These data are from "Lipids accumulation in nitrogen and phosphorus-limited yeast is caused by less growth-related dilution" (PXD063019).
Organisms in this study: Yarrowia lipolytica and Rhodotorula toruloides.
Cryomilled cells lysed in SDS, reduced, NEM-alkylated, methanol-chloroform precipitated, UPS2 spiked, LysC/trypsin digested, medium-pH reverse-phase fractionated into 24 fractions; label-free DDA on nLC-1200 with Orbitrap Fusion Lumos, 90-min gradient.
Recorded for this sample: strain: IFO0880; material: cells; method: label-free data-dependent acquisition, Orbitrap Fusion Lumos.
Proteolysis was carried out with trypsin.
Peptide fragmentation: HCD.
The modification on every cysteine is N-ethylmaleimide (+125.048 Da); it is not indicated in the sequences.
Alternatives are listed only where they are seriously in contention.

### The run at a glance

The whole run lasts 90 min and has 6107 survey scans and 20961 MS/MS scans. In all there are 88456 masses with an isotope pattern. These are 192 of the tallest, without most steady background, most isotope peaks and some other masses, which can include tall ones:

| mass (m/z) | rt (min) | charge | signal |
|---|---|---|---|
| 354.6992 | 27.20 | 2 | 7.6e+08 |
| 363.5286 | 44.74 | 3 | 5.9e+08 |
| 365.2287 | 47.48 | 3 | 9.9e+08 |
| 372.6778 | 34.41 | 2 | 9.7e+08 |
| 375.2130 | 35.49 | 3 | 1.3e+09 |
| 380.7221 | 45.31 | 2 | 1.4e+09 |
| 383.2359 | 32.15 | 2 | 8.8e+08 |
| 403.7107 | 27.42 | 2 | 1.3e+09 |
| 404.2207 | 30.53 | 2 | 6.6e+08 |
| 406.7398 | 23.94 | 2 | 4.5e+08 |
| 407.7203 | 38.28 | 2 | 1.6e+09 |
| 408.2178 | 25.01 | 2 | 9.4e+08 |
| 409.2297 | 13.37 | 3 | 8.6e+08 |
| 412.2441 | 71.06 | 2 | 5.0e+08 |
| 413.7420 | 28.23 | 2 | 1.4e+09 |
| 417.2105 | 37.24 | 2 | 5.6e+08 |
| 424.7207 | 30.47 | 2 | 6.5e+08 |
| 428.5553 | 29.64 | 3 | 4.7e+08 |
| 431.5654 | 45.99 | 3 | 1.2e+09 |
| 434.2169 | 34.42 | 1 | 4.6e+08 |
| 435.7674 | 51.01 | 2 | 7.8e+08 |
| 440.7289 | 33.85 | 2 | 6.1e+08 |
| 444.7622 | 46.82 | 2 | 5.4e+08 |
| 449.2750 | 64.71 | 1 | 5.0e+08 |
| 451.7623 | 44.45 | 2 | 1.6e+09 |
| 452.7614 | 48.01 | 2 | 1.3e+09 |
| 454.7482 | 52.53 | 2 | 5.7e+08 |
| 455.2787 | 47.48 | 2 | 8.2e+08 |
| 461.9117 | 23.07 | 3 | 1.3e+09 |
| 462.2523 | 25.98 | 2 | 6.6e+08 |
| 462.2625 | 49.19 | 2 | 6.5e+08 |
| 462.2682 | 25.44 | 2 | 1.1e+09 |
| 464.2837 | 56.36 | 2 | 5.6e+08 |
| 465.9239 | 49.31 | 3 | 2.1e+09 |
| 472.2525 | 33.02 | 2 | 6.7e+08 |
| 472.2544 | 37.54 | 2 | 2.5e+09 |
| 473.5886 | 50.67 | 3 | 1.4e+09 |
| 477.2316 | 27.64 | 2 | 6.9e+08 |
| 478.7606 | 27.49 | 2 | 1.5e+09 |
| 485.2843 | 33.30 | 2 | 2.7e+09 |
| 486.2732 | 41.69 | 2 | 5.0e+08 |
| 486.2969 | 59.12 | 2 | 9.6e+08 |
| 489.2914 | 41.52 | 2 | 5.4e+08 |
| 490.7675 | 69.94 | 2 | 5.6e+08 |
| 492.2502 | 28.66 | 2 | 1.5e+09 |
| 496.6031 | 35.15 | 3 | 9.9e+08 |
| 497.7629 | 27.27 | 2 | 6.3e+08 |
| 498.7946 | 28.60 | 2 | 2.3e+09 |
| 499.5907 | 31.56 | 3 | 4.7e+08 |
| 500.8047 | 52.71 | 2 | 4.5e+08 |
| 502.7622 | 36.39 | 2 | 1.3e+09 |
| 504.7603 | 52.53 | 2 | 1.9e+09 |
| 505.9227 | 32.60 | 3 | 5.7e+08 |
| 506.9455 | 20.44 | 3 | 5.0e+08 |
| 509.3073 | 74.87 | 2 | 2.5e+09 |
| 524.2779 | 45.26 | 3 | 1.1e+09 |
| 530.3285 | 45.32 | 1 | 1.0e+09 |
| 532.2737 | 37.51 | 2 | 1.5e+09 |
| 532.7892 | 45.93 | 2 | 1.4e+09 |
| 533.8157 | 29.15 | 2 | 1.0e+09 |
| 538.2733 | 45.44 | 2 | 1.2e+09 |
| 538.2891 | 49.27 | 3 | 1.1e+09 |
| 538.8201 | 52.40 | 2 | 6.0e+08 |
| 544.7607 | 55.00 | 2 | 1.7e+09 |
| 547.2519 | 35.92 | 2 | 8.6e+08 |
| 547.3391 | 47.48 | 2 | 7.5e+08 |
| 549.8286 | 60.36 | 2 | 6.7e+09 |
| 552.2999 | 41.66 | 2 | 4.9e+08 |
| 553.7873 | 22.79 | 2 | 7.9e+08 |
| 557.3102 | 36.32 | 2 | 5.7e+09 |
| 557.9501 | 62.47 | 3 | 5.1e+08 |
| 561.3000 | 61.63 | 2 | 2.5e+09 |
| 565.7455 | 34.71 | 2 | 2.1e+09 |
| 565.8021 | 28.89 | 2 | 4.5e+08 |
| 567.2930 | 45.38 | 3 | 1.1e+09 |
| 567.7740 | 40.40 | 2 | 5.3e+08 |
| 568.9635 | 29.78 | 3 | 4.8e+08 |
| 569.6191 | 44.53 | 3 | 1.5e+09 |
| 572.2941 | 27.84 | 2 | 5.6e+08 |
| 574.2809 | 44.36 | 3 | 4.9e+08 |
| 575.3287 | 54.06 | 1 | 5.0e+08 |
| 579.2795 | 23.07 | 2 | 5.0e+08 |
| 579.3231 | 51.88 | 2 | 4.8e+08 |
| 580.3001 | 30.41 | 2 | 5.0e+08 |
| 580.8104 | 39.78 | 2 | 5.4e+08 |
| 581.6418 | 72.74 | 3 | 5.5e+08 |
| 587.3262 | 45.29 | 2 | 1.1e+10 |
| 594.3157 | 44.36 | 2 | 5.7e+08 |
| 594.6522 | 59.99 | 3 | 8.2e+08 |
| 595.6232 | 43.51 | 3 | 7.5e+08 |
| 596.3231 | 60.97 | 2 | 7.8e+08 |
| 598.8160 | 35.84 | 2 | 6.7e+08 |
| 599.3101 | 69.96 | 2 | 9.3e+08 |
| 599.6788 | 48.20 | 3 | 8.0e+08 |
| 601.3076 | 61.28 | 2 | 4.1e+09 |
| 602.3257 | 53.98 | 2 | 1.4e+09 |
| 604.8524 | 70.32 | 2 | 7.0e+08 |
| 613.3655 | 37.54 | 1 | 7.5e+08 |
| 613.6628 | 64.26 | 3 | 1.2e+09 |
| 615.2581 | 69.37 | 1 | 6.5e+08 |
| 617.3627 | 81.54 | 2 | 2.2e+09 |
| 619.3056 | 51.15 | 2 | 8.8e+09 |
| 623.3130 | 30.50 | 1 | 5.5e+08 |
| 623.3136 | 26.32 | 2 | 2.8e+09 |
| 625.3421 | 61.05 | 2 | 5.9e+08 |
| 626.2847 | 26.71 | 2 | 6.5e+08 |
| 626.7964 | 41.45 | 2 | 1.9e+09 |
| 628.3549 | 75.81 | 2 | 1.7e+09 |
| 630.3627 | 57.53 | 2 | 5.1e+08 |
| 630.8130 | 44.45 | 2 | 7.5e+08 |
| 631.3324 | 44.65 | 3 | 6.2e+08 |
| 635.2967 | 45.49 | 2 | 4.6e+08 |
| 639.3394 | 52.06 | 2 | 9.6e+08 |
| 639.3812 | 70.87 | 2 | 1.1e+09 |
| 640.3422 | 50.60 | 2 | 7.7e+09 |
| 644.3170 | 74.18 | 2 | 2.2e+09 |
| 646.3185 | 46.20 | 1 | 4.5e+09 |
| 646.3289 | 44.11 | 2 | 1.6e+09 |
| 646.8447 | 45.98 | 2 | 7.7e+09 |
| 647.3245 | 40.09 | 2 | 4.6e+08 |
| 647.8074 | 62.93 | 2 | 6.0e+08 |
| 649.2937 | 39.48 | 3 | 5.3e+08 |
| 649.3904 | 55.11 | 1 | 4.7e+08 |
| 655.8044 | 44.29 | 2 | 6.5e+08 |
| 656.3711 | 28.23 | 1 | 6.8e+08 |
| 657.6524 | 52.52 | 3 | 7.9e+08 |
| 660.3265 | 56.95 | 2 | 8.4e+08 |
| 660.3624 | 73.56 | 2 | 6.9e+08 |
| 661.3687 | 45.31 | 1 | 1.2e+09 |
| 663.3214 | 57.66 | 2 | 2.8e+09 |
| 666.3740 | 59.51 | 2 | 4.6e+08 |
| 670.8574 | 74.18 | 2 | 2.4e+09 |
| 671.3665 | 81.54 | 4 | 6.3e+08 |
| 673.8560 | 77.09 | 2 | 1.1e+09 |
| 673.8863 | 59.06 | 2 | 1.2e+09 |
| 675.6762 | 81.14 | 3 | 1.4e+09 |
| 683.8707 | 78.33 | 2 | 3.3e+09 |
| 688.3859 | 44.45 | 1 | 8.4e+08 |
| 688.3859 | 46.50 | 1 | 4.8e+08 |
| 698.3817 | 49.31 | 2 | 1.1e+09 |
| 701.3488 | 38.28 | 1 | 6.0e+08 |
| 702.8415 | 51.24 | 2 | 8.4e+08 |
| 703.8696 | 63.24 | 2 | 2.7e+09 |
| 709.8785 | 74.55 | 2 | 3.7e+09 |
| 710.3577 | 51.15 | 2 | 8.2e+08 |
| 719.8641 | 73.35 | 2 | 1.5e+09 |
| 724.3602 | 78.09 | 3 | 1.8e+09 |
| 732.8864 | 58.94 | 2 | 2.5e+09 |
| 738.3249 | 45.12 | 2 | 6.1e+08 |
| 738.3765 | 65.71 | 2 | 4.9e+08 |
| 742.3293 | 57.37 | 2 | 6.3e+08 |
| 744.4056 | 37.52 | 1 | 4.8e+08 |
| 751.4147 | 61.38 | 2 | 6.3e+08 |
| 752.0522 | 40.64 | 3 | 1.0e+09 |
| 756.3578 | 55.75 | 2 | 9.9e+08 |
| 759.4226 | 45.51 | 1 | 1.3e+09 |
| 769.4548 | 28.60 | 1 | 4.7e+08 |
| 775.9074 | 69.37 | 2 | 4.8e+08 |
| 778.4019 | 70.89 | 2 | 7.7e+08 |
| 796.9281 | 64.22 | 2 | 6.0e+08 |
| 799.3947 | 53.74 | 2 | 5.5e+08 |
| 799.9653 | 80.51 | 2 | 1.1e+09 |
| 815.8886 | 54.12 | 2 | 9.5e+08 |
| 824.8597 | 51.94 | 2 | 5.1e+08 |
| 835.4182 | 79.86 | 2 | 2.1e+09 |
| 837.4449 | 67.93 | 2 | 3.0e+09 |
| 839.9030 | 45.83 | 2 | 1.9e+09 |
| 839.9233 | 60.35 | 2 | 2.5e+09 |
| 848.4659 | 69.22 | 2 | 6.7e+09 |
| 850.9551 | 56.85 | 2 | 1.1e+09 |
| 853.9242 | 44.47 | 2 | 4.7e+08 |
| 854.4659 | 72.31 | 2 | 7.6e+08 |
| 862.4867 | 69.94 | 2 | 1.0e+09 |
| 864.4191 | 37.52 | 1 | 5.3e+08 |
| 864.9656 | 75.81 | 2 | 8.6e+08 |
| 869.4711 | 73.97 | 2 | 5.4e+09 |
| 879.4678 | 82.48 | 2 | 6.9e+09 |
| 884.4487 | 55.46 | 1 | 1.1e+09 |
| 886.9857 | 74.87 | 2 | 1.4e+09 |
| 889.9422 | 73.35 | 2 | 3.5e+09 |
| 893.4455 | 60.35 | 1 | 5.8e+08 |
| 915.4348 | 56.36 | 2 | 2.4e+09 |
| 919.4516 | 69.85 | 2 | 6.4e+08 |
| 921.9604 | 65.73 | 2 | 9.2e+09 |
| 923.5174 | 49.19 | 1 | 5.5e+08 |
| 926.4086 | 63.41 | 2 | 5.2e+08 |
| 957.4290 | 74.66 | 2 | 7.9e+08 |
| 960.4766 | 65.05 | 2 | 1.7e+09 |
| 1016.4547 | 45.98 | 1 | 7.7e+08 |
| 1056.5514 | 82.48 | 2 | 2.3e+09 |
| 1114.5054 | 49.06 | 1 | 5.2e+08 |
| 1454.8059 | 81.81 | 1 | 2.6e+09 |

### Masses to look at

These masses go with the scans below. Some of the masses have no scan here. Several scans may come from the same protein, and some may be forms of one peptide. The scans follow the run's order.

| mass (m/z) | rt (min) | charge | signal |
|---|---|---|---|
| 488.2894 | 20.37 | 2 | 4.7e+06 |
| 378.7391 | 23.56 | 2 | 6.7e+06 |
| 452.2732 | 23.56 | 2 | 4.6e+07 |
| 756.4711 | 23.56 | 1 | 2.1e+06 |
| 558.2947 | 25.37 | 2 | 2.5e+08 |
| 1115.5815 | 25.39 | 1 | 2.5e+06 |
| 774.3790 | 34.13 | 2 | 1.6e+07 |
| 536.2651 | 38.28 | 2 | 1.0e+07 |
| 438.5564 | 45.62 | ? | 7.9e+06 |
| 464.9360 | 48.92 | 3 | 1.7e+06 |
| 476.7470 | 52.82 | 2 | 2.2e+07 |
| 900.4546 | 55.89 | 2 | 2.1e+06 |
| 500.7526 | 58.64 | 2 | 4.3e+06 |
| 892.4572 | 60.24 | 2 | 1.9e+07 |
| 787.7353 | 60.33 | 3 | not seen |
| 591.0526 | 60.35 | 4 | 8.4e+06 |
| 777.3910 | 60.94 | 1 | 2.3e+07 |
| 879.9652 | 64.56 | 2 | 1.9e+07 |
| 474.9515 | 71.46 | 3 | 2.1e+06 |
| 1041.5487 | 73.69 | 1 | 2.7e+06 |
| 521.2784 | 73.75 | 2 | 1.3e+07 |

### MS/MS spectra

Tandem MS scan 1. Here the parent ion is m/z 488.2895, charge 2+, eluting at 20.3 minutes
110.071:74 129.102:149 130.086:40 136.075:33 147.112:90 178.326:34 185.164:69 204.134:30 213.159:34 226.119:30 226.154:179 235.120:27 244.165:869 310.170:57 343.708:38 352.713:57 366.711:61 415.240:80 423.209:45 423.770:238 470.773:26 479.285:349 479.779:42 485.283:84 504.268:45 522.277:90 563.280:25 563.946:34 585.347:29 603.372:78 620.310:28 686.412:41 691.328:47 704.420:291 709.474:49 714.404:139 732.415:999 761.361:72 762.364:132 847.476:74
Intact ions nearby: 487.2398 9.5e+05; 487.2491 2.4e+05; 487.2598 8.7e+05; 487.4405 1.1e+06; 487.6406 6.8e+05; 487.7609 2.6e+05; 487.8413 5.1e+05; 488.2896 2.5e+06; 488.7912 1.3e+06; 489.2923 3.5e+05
Labelled peaks: y1 +K = 147.112, y2 +P = 244.165, y6 = 709.474, y7²⁺ +H = 423.770, b3 +EHR = 423.209, b4 +V = 522.277, b5²⁺ +P = 310.170, b6 +I = 732.415, b6²⁺ = 366.711, b7²⁺ +P = 415.240, y1-H2O = 129.102, y1-NH3 = 130.086, y2-H2O = 226.154, b4-H2O = 504.268, b6-H2O = 714.404, a6 = 704.420, parent-H2O²⁺ = 479.285, parent-NH3²⁺ = 479.779, Imm-H = 110.071
Rank 1: EHRVPIPK (secure, 99%)

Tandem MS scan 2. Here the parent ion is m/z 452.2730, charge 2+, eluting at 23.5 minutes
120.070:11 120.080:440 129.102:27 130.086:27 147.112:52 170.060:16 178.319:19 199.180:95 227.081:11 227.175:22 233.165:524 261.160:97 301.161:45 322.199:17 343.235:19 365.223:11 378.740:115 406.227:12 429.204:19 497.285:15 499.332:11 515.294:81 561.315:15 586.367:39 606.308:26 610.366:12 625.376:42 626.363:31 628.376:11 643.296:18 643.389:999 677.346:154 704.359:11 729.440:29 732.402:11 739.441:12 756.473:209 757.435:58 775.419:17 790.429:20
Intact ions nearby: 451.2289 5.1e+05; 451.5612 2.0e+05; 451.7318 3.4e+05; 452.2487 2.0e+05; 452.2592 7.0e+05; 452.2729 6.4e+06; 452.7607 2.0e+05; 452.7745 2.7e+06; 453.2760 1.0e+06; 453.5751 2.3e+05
Labelled peaks: y1 +K = 147.112, y3 +PV = 343.235, y4 +R = 499.332, y5 +S = 586.367, y6 +G = 643.389, y6²⁺ = 322.199, y7 +L = 756.473, y7²⁺ = 378.740, b2 +FL = 261.160, b5 +GSR = 561.315, b7 +PV = 757.435, y1-H2O = 129.102, y1-NH3 = 130.086, y6-H2O = 625.376, y6-NH3 = 626.363, y7-NH3 = 739.441, a2 = 233.165, a7 = 729.440, internal GSR = 301.161, Imm-F = 120.080
Rank 1: FLGSRPVK (secure, 99%)

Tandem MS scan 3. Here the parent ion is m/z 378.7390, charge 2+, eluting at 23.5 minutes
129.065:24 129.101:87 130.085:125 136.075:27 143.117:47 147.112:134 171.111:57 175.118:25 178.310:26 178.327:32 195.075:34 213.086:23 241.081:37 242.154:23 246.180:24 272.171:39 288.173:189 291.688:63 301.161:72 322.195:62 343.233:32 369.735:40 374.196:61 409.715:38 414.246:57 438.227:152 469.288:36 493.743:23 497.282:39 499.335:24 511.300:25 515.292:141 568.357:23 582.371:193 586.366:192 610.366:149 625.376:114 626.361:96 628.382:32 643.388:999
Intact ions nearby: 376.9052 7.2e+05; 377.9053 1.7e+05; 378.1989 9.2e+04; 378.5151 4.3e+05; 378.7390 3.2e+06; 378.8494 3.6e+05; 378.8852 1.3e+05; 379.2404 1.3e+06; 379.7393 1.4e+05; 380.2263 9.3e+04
Against scan 2, the neutral mass is about 147.07 Da lighter. The two peak together, so the shorter may have broken off the longer in the ion source. Recurring here: that scan's y1, y3, y4, y5, y6 and y6²⁺. Moved by the same mass: scan 2's b5 to 414.246 (b4 here), b7 to 610.366 (b6 here).
Labelled peaks: y1 +K = 147.112, y2 +V = 246.180, y3 +P = 343.233, y4 +R = 499.335, y5 +S = 586.366, y6 +G = 643.388, y6²⁺ = 322.195, b2 +LG = 171.111, b4 +SR = 414.246, b5 +P = 511.300, b6 +V = 610.366, y1-H2O = 129.101, y1-NH3 = 130.085, y5-H2O = 568.357, y6-H2O = 625.376, y6-NH3 = 626.361, a2 = 143.117, a6 = 582.371, parent-H2O²⁺ = 369.735, internal GSR = 301.161
Rank 1: LGSRPVK (secure, 99%)

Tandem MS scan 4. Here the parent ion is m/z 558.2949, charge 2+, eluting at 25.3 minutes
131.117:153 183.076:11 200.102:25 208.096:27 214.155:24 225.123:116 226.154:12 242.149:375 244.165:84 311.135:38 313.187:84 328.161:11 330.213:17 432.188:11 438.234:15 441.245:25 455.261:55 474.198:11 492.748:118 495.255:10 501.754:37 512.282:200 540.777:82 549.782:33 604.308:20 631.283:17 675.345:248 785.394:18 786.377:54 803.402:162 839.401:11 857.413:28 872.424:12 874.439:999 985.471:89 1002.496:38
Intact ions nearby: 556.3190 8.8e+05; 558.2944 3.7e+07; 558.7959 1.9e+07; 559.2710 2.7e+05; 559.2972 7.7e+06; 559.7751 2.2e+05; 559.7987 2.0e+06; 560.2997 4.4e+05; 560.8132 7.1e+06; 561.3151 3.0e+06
Labelled peaks: y2 +PK = 244.165, y4 +PN = 455.261, y5 +G = 512.282, y6 +Y = 675.345, y7 +Q = 803.402, y8 +A = 874.439, y9 +Q = 1002.496, y9²⁺ = 501.754, b2 +LQ = 242.149, b3 +A = 313.187, b4 +Q = 441.245, b5 +Y = 604.308, b8 +GPN = 872.424, y2-H2O = 226.154, y4-NH3 = 438.234, y5-NH3 = 495.255, y7-NH3 = 786.377, y8-NH3 = 857.413, y9-NH3 = 985.471, b2-NH3 = 225.123, a2 = 214.155, parent-NH3²⁺ = 549.782, internal QA = 200.102, internal QAQ = 328.161, internal YGPN = 432.188
Rank 1: LQAQYGPNPK (secure, 99%)

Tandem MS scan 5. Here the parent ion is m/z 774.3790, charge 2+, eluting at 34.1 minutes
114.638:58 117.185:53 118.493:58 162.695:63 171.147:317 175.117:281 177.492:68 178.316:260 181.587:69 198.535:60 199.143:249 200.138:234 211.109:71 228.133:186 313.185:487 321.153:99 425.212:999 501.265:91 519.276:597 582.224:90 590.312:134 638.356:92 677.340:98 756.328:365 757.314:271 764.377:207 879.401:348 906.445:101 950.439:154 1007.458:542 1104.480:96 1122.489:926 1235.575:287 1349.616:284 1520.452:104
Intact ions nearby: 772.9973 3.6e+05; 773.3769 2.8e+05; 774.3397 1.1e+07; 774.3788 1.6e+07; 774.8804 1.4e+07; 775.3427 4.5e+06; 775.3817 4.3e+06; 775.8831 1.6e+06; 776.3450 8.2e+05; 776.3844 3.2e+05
Labelled peaks: y5 = 519.276, y6 +A = 590.312, y7 +S = 677.340, y8 +S = 764.377, y9 +D = 879.401, y10 +A = 950.439, y11 +G = 1007.458, y12 +D = 1122.489, y13 +L = 1235.575, y14 +N = 1349.616, b2 +VV = 199.143, b3 +N = 313.185, y5-H2O = 501.265, y12-H2O = 1104.480, a2 = 171.147, internal NL-CO = 200.138, internal NL = 228.133
Rank 1: VVNLDGADSSAPSTSK (secure, 99%)

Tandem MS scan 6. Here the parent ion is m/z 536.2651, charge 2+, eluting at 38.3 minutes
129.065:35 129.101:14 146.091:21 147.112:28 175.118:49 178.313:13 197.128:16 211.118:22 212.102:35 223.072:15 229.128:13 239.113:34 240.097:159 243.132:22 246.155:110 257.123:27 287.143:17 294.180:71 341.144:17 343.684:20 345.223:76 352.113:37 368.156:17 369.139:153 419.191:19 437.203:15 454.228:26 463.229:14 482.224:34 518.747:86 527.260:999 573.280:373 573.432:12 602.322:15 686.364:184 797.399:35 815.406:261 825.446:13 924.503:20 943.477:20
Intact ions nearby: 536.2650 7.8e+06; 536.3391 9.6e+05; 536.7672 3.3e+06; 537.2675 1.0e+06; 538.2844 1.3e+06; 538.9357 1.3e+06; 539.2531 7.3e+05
Labelled peaks: y1 +R = 175.118, y2 +A = 246.155, y3 +V = 345.223, y4 +C = 573.280, y4²⁺ = 287.143, y5 +I = 686.364, y5²⁺ = 343.684, y6 +E = 815.406, b2 +QQ = 257.123, y6-H2O = 797.399, y7-H2O²⁺ = 463.229, b2-H2O = 239.113, b2-NH3 = 240.097, b3-H2O = 368.156, b3-NH3 = 369.139, b4-NH3 = 482.224, a2 = 229.128, parent-H2O²⁺ = 527.260, internal EI = 243.132
Rank 1: QQEICVAR (secure, 99%)

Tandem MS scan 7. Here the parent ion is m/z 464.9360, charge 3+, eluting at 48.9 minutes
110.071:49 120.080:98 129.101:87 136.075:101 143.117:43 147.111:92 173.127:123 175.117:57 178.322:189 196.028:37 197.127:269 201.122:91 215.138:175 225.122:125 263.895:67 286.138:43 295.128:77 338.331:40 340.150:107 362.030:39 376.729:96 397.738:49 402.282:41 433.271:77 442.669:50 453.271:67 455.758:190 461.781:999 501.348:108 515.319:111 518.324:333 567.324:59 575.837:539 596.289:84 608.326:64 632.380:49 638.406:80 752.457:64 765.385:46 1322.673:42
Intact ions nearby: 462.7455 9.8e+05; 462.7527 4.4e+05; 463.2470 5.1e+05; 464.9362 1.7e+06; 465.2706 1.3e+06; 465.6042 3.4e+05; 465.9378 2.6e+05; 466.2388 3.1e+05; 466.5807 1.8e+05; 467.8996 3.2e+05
Labelled peaks: y1 +K = 147.111, y3 +VR = 402.282, y4 +V = 501.348, y5 +H = 638.406, y6 +N = 752.457, y6²⁺ = 376.729, y7²⁺ +L = 433.271, y8²⁺ +G = 461.781, y9²⁺ +L = 518.324, y10²⁺ +D = 575.837, y11²⁺ +L = 632.380, y1-H2O = 129.101, y8-NH3²⁺ = 453.271, y10-NH3²⁺ = 567.324, b2-H2O = 225.122, b3-H2O = 340.150, a2 = 215.138, internal DLG = 286.138, Imm-H = 110.071
Rank 1: ELDLGLNHVVRK (secure, 99%)

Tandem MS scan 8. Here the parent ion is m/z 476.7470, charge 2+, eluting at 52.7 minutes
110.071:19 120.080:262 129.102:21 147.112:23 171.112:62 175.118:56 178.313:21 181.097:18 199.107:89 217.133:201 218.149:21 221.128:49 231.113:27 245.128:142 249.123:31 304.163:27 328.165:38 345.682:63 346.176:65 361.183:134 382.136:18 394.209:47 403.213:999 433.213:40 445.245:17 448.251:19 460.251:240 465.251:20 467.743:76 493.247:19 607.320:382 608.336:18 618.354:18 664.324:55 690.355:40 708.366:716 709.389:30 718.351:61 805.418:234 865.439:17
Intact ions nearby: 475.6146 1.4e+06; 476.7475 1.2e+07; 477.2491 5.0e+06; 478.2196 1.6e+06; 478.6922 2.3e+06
Labelled peaks: y1 +R = 175.118, y2 +E = 304.163, y3 +G = 361.183, y4 +V = 460.251, y5 +F = 607.320, y6 +T = 708.366, y7 +P = 805.418, y7²⁺ = 403.213, b2 +FP = 245.128, b3 +T = 346.176, b4 +F = 493.247, y6-H2O = 690.355, y6-H2O²⁺ = 345.682, y7-H2O²⁺ = 394.209, b3-H2O = 328.165, a2 = 217.133, a4 = 465.251, parent-H2O²⁺ = 467.743, internal PT-CO = 171.112, internal PT-H2O = 181.097, internal PT = 199.107, internal TF-CO = 221.128, internal TF-H2O = 231.113, internal TF = 249.123, internal PTFV = 445.245, Imm-F = 120.080
Rank 1: FPTFVGER (secure, 99%)

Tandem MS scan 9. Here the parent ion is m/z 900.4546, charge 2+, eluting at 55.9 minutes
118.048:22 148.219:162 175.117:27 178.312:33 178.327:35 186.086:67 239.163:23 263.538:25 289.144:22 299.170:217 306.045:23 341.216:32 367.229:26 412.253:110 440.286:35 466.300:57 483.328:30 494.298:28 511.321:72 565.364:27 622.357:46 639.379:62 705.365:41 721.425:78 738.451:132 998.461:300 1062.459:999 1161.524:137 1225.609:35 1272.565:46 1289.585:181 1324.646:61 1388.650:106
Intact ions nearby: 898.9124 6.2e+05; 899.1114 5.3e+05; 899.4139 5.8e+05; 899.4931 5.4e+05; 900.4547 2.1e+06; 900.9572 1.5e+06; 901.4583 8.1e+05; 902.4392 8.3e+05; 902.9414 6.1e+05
Labelled peaks: y1 +R = 175.117, y10 = 1062.459, y11 +V = 1161.524, y12 +Q = 1289.585, y13 +V = 1388.650, b2 +AN = 186.086, b3 +L = 299.170, b4 +L = 412.253, b5 +V = 511.321, b6 +Q = 639.379, b7 +V = 738.451, y10-CH4SO = 998.461, y12-NH3 = 1272.565, y13-CH4SO = 1324.646, b5-NH3 = 494.298, b6-NH3 = 622.357, b7-NH3 = 721.425, a5 = 483.328, internal NLL = 341.216, internal NLLV = 440.286
Rank 1: ANLLVQVPGGQNATM(+15.99)DR (probable, 90%)

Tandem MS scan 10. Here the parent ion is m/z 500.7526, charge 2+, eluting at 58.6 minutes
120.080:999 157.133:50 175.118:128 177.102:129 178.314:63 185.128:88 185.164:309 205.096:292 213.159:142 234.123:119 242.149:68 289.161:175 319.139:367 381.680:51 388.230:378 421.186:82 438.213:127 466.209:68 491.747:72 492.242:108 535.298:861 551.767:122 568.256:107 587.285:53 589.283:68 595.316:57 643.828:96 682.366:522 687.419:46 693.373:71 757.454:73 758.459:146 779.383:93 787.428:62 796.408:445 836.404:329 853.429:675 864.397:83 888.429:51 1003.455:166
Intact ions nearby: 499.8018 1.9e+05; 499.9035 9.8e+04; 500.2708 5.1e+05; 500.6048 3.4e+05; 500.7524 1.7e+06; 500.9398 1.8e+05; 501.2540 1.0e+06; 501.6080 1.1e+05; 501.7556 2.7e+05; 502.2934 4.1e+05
Labelled peaks: y1 +R = 175.118, y2 +N = 289.161, y3 +V = 388.230, y4 +F = 535.298, y5 +F = 682.366, y6 +N = 796.408, y7 +G = 853.429, b2 +FG = 205.096, b3 +N = 319.139, b4 +F = 466.209, y6-NH3 = 779.383, y7-NH3 = 836.404, a2 = 177.102, a4 = 438.213, parent-H2O²⁺ = 491.747, parent-NH3²⁺ = 492.242, Imm-F = 120.080
Rank 1: FGNFFVNR (secure, 99%)

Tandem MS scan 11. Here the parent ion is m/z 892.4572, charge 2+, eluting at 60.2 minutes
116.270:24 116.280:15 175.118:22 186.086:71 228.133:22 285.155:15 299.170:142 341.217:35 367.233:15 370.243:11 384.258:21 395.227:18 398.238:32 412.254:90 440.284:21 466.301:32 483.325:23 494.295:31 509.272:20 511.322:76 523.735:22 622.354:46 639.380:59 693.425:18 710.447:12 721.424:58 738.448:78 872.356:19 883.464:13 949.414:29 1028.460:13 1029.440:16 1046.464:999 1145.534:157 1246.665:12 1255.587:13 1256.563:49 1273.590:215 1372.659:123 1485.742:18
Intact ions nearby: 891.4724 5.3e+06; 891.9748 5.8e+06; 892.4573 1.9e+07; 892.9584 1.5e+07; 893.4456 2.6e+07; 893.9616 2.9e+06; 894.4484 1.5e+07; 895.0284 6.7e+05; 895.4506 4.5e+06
Against scan 9, this peptide measures about 15.99 Da lighter. The peaks in common include scan 9's b2, b3, b4, b5, b6, b7 and y1. Moved by the same mass: that scan's y10 to 1046.464, y11 to 1145.534, y12 to 1273.590, y13 to 1372.659.
Labelled peaks: y1 +R = 175.118, y9 = 949.414, y10 +P = 1046.464, y10²⁺ = 523.735, y11 +V = 1145.534, y12 +Q = 1273.590, y13 +V = 1372.659, y14 +L = 1485.742, b2 +AN = 186.086, b3 +L = 299.170, b4 +L = 412.254, b5 +V = 511.322, b6 +Q = 639.380, b7 +V = 738.448, y10-H2O = 1028.460, y10-NH3 = 1029.440, y12-H2O = 1255.587, y12-NH3 = 1256.563, b4-NH3 = 395.227, b5-NH3 = 494.295, b6-NH3 = 622.354, b7-NH3 = 721.424, a4 = 384.258, a5 = 483.325, internal NL = 228.133, internal NLL = 341.217, internal NLLV = 440.284
Rank 1: ANLLVQVPGGQNATMDR (secure, 99%)

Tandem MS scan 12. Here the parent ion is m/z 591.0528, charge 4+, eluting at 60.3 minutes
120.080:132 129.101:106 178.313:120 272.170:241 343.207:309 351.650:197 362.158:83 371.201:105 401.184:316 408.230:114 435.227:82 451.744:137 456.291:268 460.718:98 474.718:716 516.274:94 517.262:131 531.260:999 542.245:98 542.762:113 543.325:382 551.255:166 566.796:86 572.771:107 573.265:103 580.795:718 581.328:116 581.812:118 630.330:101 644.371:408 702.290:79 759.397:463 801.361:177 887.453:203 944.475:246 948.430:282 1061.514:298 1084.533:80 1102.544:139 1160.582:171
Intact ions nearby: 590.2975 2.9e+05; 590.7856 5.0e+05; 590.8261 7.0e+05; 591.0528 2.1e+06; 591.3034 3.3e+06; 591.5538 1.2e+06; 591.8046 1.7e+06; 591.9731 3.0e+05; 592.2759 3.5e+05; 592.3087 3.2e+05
Labelled peaks: y2 +PR = 272.170, y3 +A = 343.207, y4 +L = 456.291, y5 +S = 543.325, y6 +T = 644.371, y7 +D = 759.397, y8 +Q = 887.453, y9 +G = 944.475, y11 +GT = 1102.544, b3 +HSH = 362.158, b6 +PNE = 702.290, b6²⁺ = 351.650, b7 +V = 801.361, b7²⁺ = 401.184, b8 +F = 948.430, b8²⁺ = 474.718, b9 +L = 1061.514, b9²⁺ = 531.260, b10 +V = 1160.582, b10²⁺ = 580.795, b11²⁺ +V = 630.330, y7-H2O²⁺ = 371.201, y8-H2O²⁺ = 435.227, y11-H2O = 1084.533, Imm-F = 120.080
Rank 1: HSHPNEVFLVVGTGQDTSLAPR (secure, 99%)

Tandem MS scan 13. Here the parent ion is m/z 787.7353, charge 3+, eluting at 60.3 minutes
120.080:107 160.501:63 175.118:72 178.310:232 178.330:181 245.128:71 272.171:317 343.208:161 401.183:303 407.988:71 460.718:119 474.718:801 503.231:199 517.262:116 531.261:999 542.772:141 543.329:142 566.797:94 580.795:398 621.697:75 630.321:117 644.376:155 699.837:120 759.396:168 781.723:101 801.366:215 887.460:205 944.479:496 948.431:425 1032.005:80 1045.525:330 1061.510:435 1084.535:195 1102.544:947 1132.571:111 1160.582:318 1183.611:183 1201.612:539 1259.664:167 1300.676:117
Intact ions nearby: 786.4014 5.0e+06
The same neutral mass as scan 12, in a different charge state and at about the same time. Recurring here: scan 12's y2, y3, y5, y6, y7, y8, y9 and y11.
Labelled peaks: y1 +R = 175.118, y2 +P = 272.171, y3 +A = 343.208, y5 +SL = 543.329, y6 +T = 644.376, y7 +D = 759.396, y8 +Q = 887.460, y9 +G = 944.479, y10 +T = 1045.525, y11 +G = 1102.544, y12 +V = 1201.612, y13 +V = 1300.676, b7 = 801.366, b7²⁺ = 401.183, b8 +F = 948.431, b8²⁺ = 474.718, b9 +L = 1061.510, b9²⁺ = 531.261, b10 +V = 1160.582, b10²⁺ = 580.795, b11²⁺ +V = 630.321, y11-H2O = 1084.535, y11-H2O²⁺ = 542.772, y12-H2O = 1183.611, parent-H2O³⁺ = 781.723, Imm-F = 120.080
Rank 1: HSHPNEVFLVVGTGQDTSLAPR (secure, 99%)

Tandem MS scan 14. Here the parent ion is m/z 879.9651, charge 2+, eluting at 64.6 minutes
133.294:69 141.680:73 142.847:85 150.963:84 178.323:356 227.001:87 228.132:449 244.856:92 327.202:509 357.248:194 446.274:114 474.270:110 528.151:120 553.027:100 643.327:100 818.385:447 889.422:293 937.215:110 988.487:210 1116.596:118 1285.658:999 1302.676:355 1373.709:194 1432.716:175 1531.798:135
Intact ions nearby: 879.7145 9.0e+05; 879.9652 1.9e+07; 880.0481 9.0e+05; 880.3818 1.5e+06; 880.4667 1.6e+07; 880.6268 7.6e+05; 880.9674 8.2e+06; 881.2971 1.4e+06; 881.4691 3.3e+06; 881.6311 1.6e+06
Labelled peaks: y8 = 818.385, y9 +A = 889.422, y10 +V = 988.487, y13 +PTV = 1285.658, y13²⁺ = 643.327, y14 +F = 1432.716, y15 +V = 1531.798, b2 +VQ = 228.132, b3 +V = 327.202, b4 +F = 474.270, a4 = 446.274
Rank 1: VQVFPTVVAPGSATEEK (probable, 90%)

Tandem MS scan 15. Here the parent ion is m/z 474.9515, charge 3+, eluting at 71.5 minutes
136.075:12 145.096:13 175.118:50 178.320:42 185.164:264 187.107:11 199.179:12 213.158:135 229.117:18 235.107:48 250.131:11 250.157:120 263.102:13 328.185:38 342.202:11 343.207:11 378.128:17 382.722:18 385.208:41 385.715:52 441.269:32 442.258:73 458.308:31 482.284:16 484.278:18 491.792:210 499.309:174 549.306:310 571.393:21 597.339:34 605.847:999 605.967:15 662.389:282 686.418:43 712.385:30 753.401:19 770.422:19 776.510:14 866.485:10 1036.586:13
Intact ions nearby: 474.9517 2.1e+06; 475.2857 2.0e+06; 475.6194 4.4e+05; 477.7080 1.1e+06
Labelled peaks: y1 +R = 175.118, y4 +PAR = 499.309, y4²⁺ = 250.157, y7 +GVD = 770.422, y7²⁺ = 385.715, y8²⁺ +L = 442.258, y9²⁺ +V = 491.792, y10²⁺ +D = 549.306, y11²⁺ +L = 605.847, y12²⁺ +L = 662.389, b2 +VL = 213.158, b4 +LD = 441.269, y4-NH3 = 482.284, y7-NH3 = 753.401, y8-NH3 = 866.485, y11-NH3²⁺ = 597.339, a2 = 185.164, internal LD = 229.117, internal LDV = 328.185, internal LLD = 342.202, internal DVLG = 385.208
Rank 1: VLLDVLGVDPARR (secure, 99%)

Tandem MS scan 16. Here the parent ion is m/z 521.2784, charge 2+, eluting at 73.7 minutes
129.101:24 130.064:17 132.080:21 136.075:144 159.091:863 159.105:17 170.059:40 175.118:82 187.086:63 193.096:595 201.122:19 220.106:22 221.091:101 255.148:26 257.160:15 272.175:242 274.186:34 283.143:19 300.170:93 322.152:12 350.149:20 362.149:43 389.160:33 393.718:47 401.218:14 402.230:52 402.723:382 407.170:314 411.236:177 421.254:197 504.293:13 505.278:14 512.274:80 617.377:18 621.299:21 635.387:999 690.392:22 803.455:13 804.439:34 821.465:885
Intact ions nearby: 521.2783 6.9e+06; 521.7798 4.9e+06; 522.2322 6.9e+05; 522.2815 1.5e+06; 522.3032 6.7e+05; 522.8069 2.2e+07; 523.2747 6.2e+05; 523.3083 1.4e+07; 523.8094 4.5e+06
Labelled peaks: y1 +R = 175.118, y2 +V = 274.186, y3 +F = 421.254, y5 +IT = 635.387, y6 +W = 821.465, y6²⁺ = 411.236, b2 +GY = 221.091, b3 +W = 407.170, b5 +IT = 621.299, y2-NH3 = 257.160, y4-H2O = 504.293, y4-NH3 = 505.278, y5-H2O = 617.377, y6-H2O = 803.455, y6-NH3 = 804.439, y6-H2O²⁺ = 402.230, y6-NH3²⁺ = 402.723, b3-H2O = 389.160, a2 = 193.096, parent-H2O²⁺ = 512.274, internal WI-CO = 272.175, internal WI = 300.170, internal YW-CO = 322.152, internal YW = 350.149, internal WIT = 401.218, Imm-Y = 136.075, Imm-W = 159.091
Rank 1: GYWITFVR (secure, 99%)

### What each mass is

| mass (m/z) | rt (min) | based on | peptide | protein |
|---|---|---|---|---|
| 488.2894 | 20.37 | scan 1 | EHRVPIPK | Pre-mRNA-splicing factor RSE1 (A0A0K3CL64) |
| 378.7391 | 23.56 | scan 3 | LGSRPVK | Pre-mRNA-splicing factor RSE1 (A0A0K3CL64) |
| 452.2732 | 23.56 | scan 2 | FLGSRPVK | Pre-mRNA-splicing factor RSE1 (A0A0K3CL64) |
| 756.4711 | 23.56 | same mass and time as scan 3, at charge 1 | LGSRPVK | Pre-mRNA-splicing factor RSE1 (A0A0K3CL64) |
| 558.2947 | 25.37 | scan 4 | LQAQYGPNPK | RHTO0S14e00804g1_1 (A0A061BJN1) |
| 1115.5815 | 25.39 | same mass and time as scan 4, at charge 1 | LQAQYGPNPK | RHTO0S14e00804g1_1 (A0A061BJN1) |
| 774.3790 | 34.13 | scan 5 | VVNLDGADSSAPSTSK | BY PROTMAP: gi|472583956|gb|EMS21572.1| DNA ligase [Rhodosporidium toruloides NP11] (A0A0K3CFC3) |
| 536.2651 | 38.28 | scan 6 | QQEICVAR | Pre-mRNA-splicing factor RSE1 (A0A0K3CL64) |
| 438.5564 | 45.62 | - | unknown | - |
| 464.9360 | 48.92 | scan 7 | ELDLGLNHVVRK | Pre-mRNA-splicing factor RSE1 (A0A0K3CL64) |
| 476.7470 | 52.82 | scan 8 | FPTFVGER | BY PROTMAP: gi|472583956|gb|EMS21572.1| DNA ligase [Rhodosporidium toruloides NP11] (A0A0K3CFC3) |
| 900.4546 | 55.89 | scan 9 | ANLLVQVPGGQNATM(+15.99)DR | Pre-mRNA-splicing factor RSE1 (A0A0K3CL64) |
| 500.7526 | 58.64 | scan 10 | FGNFFVNR | Pre-mRNA-splicing factor RSE1 (A0A0K3CL64) |
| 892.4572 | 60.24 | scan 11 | ANLLVQVPGGQNATMDR | Pre-mRNA-splicing factor RSE1 (A0A0K3CL64) |
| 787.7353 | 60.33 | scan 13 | HSHPNEVFLVVGTGQDTSLAPR | Pre-mRNA-splicing factor RSE1 (A0A0K3CL64) |
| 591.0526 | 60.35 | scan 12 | HSHPNEVFLVVGTGQDTSLAPR | Pre-mRNA-splicing factor RSE1 (A0A0K3CL64) |
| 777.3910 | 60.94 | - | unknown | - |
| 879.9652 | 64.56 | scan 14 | VQVFPTVVAPGSATEEK | Probable methionine--tRNA ligase, mitochondrial (A0A0K3CHM2) |
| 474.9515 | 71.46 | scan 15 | VLLDVLGVDPARR | Probable methionine--tRNA ligase, mitochondrial (A0A0K3CHM2) |
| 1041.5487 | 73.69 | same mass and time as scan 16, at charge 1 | GYWITFVR | RHTO0S14e00804g1_1 (A0A061BJN1) |
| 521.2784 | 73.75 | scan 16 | GYWITFVR | RHTO0S14e00804g1_1 (A0A061BJN1) |

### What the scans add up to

- Scans 1, 2, 3, 6, 7, 9, 10, 11, 12 and 13: 8 peptides of Pre-mRNA-splicing factor RSE1 (FGENESH: predicted gene_7.187, A0A0K3CL64). These scans cover residues 28-35, 214-225, 234-250, 274-281, 703-710, 893-914 and 1046-1053 of its 1212 residues.
- Scans 4 and 16: 2 peptides of RHTO0S14e00804g1_1 (RHTO0S_14e00804g, A0A061BJN1). These scans cover residues 140-149 and 171-178 of its 300 residues.
- Scans 5 and 8: 2 peptides of BY PROTMAP: gi|472583956|gb|EMS21572.1| DNA ligase [Rhodosporidium toruloides NP11] (FGENESH: predicted gene_3.203, A0A0K3CFC3). These scans cover residues 186-201 and 520-527 of its 545 residues.
- Scans 14 and 15: 2 peptides of Probable methionine--tRNA ligase, mitochondrial (FGENESH: predicted gene_7.383, A0A0K3CHM2). These scans cover residues 528-540 and 560-576 of its 578 residues.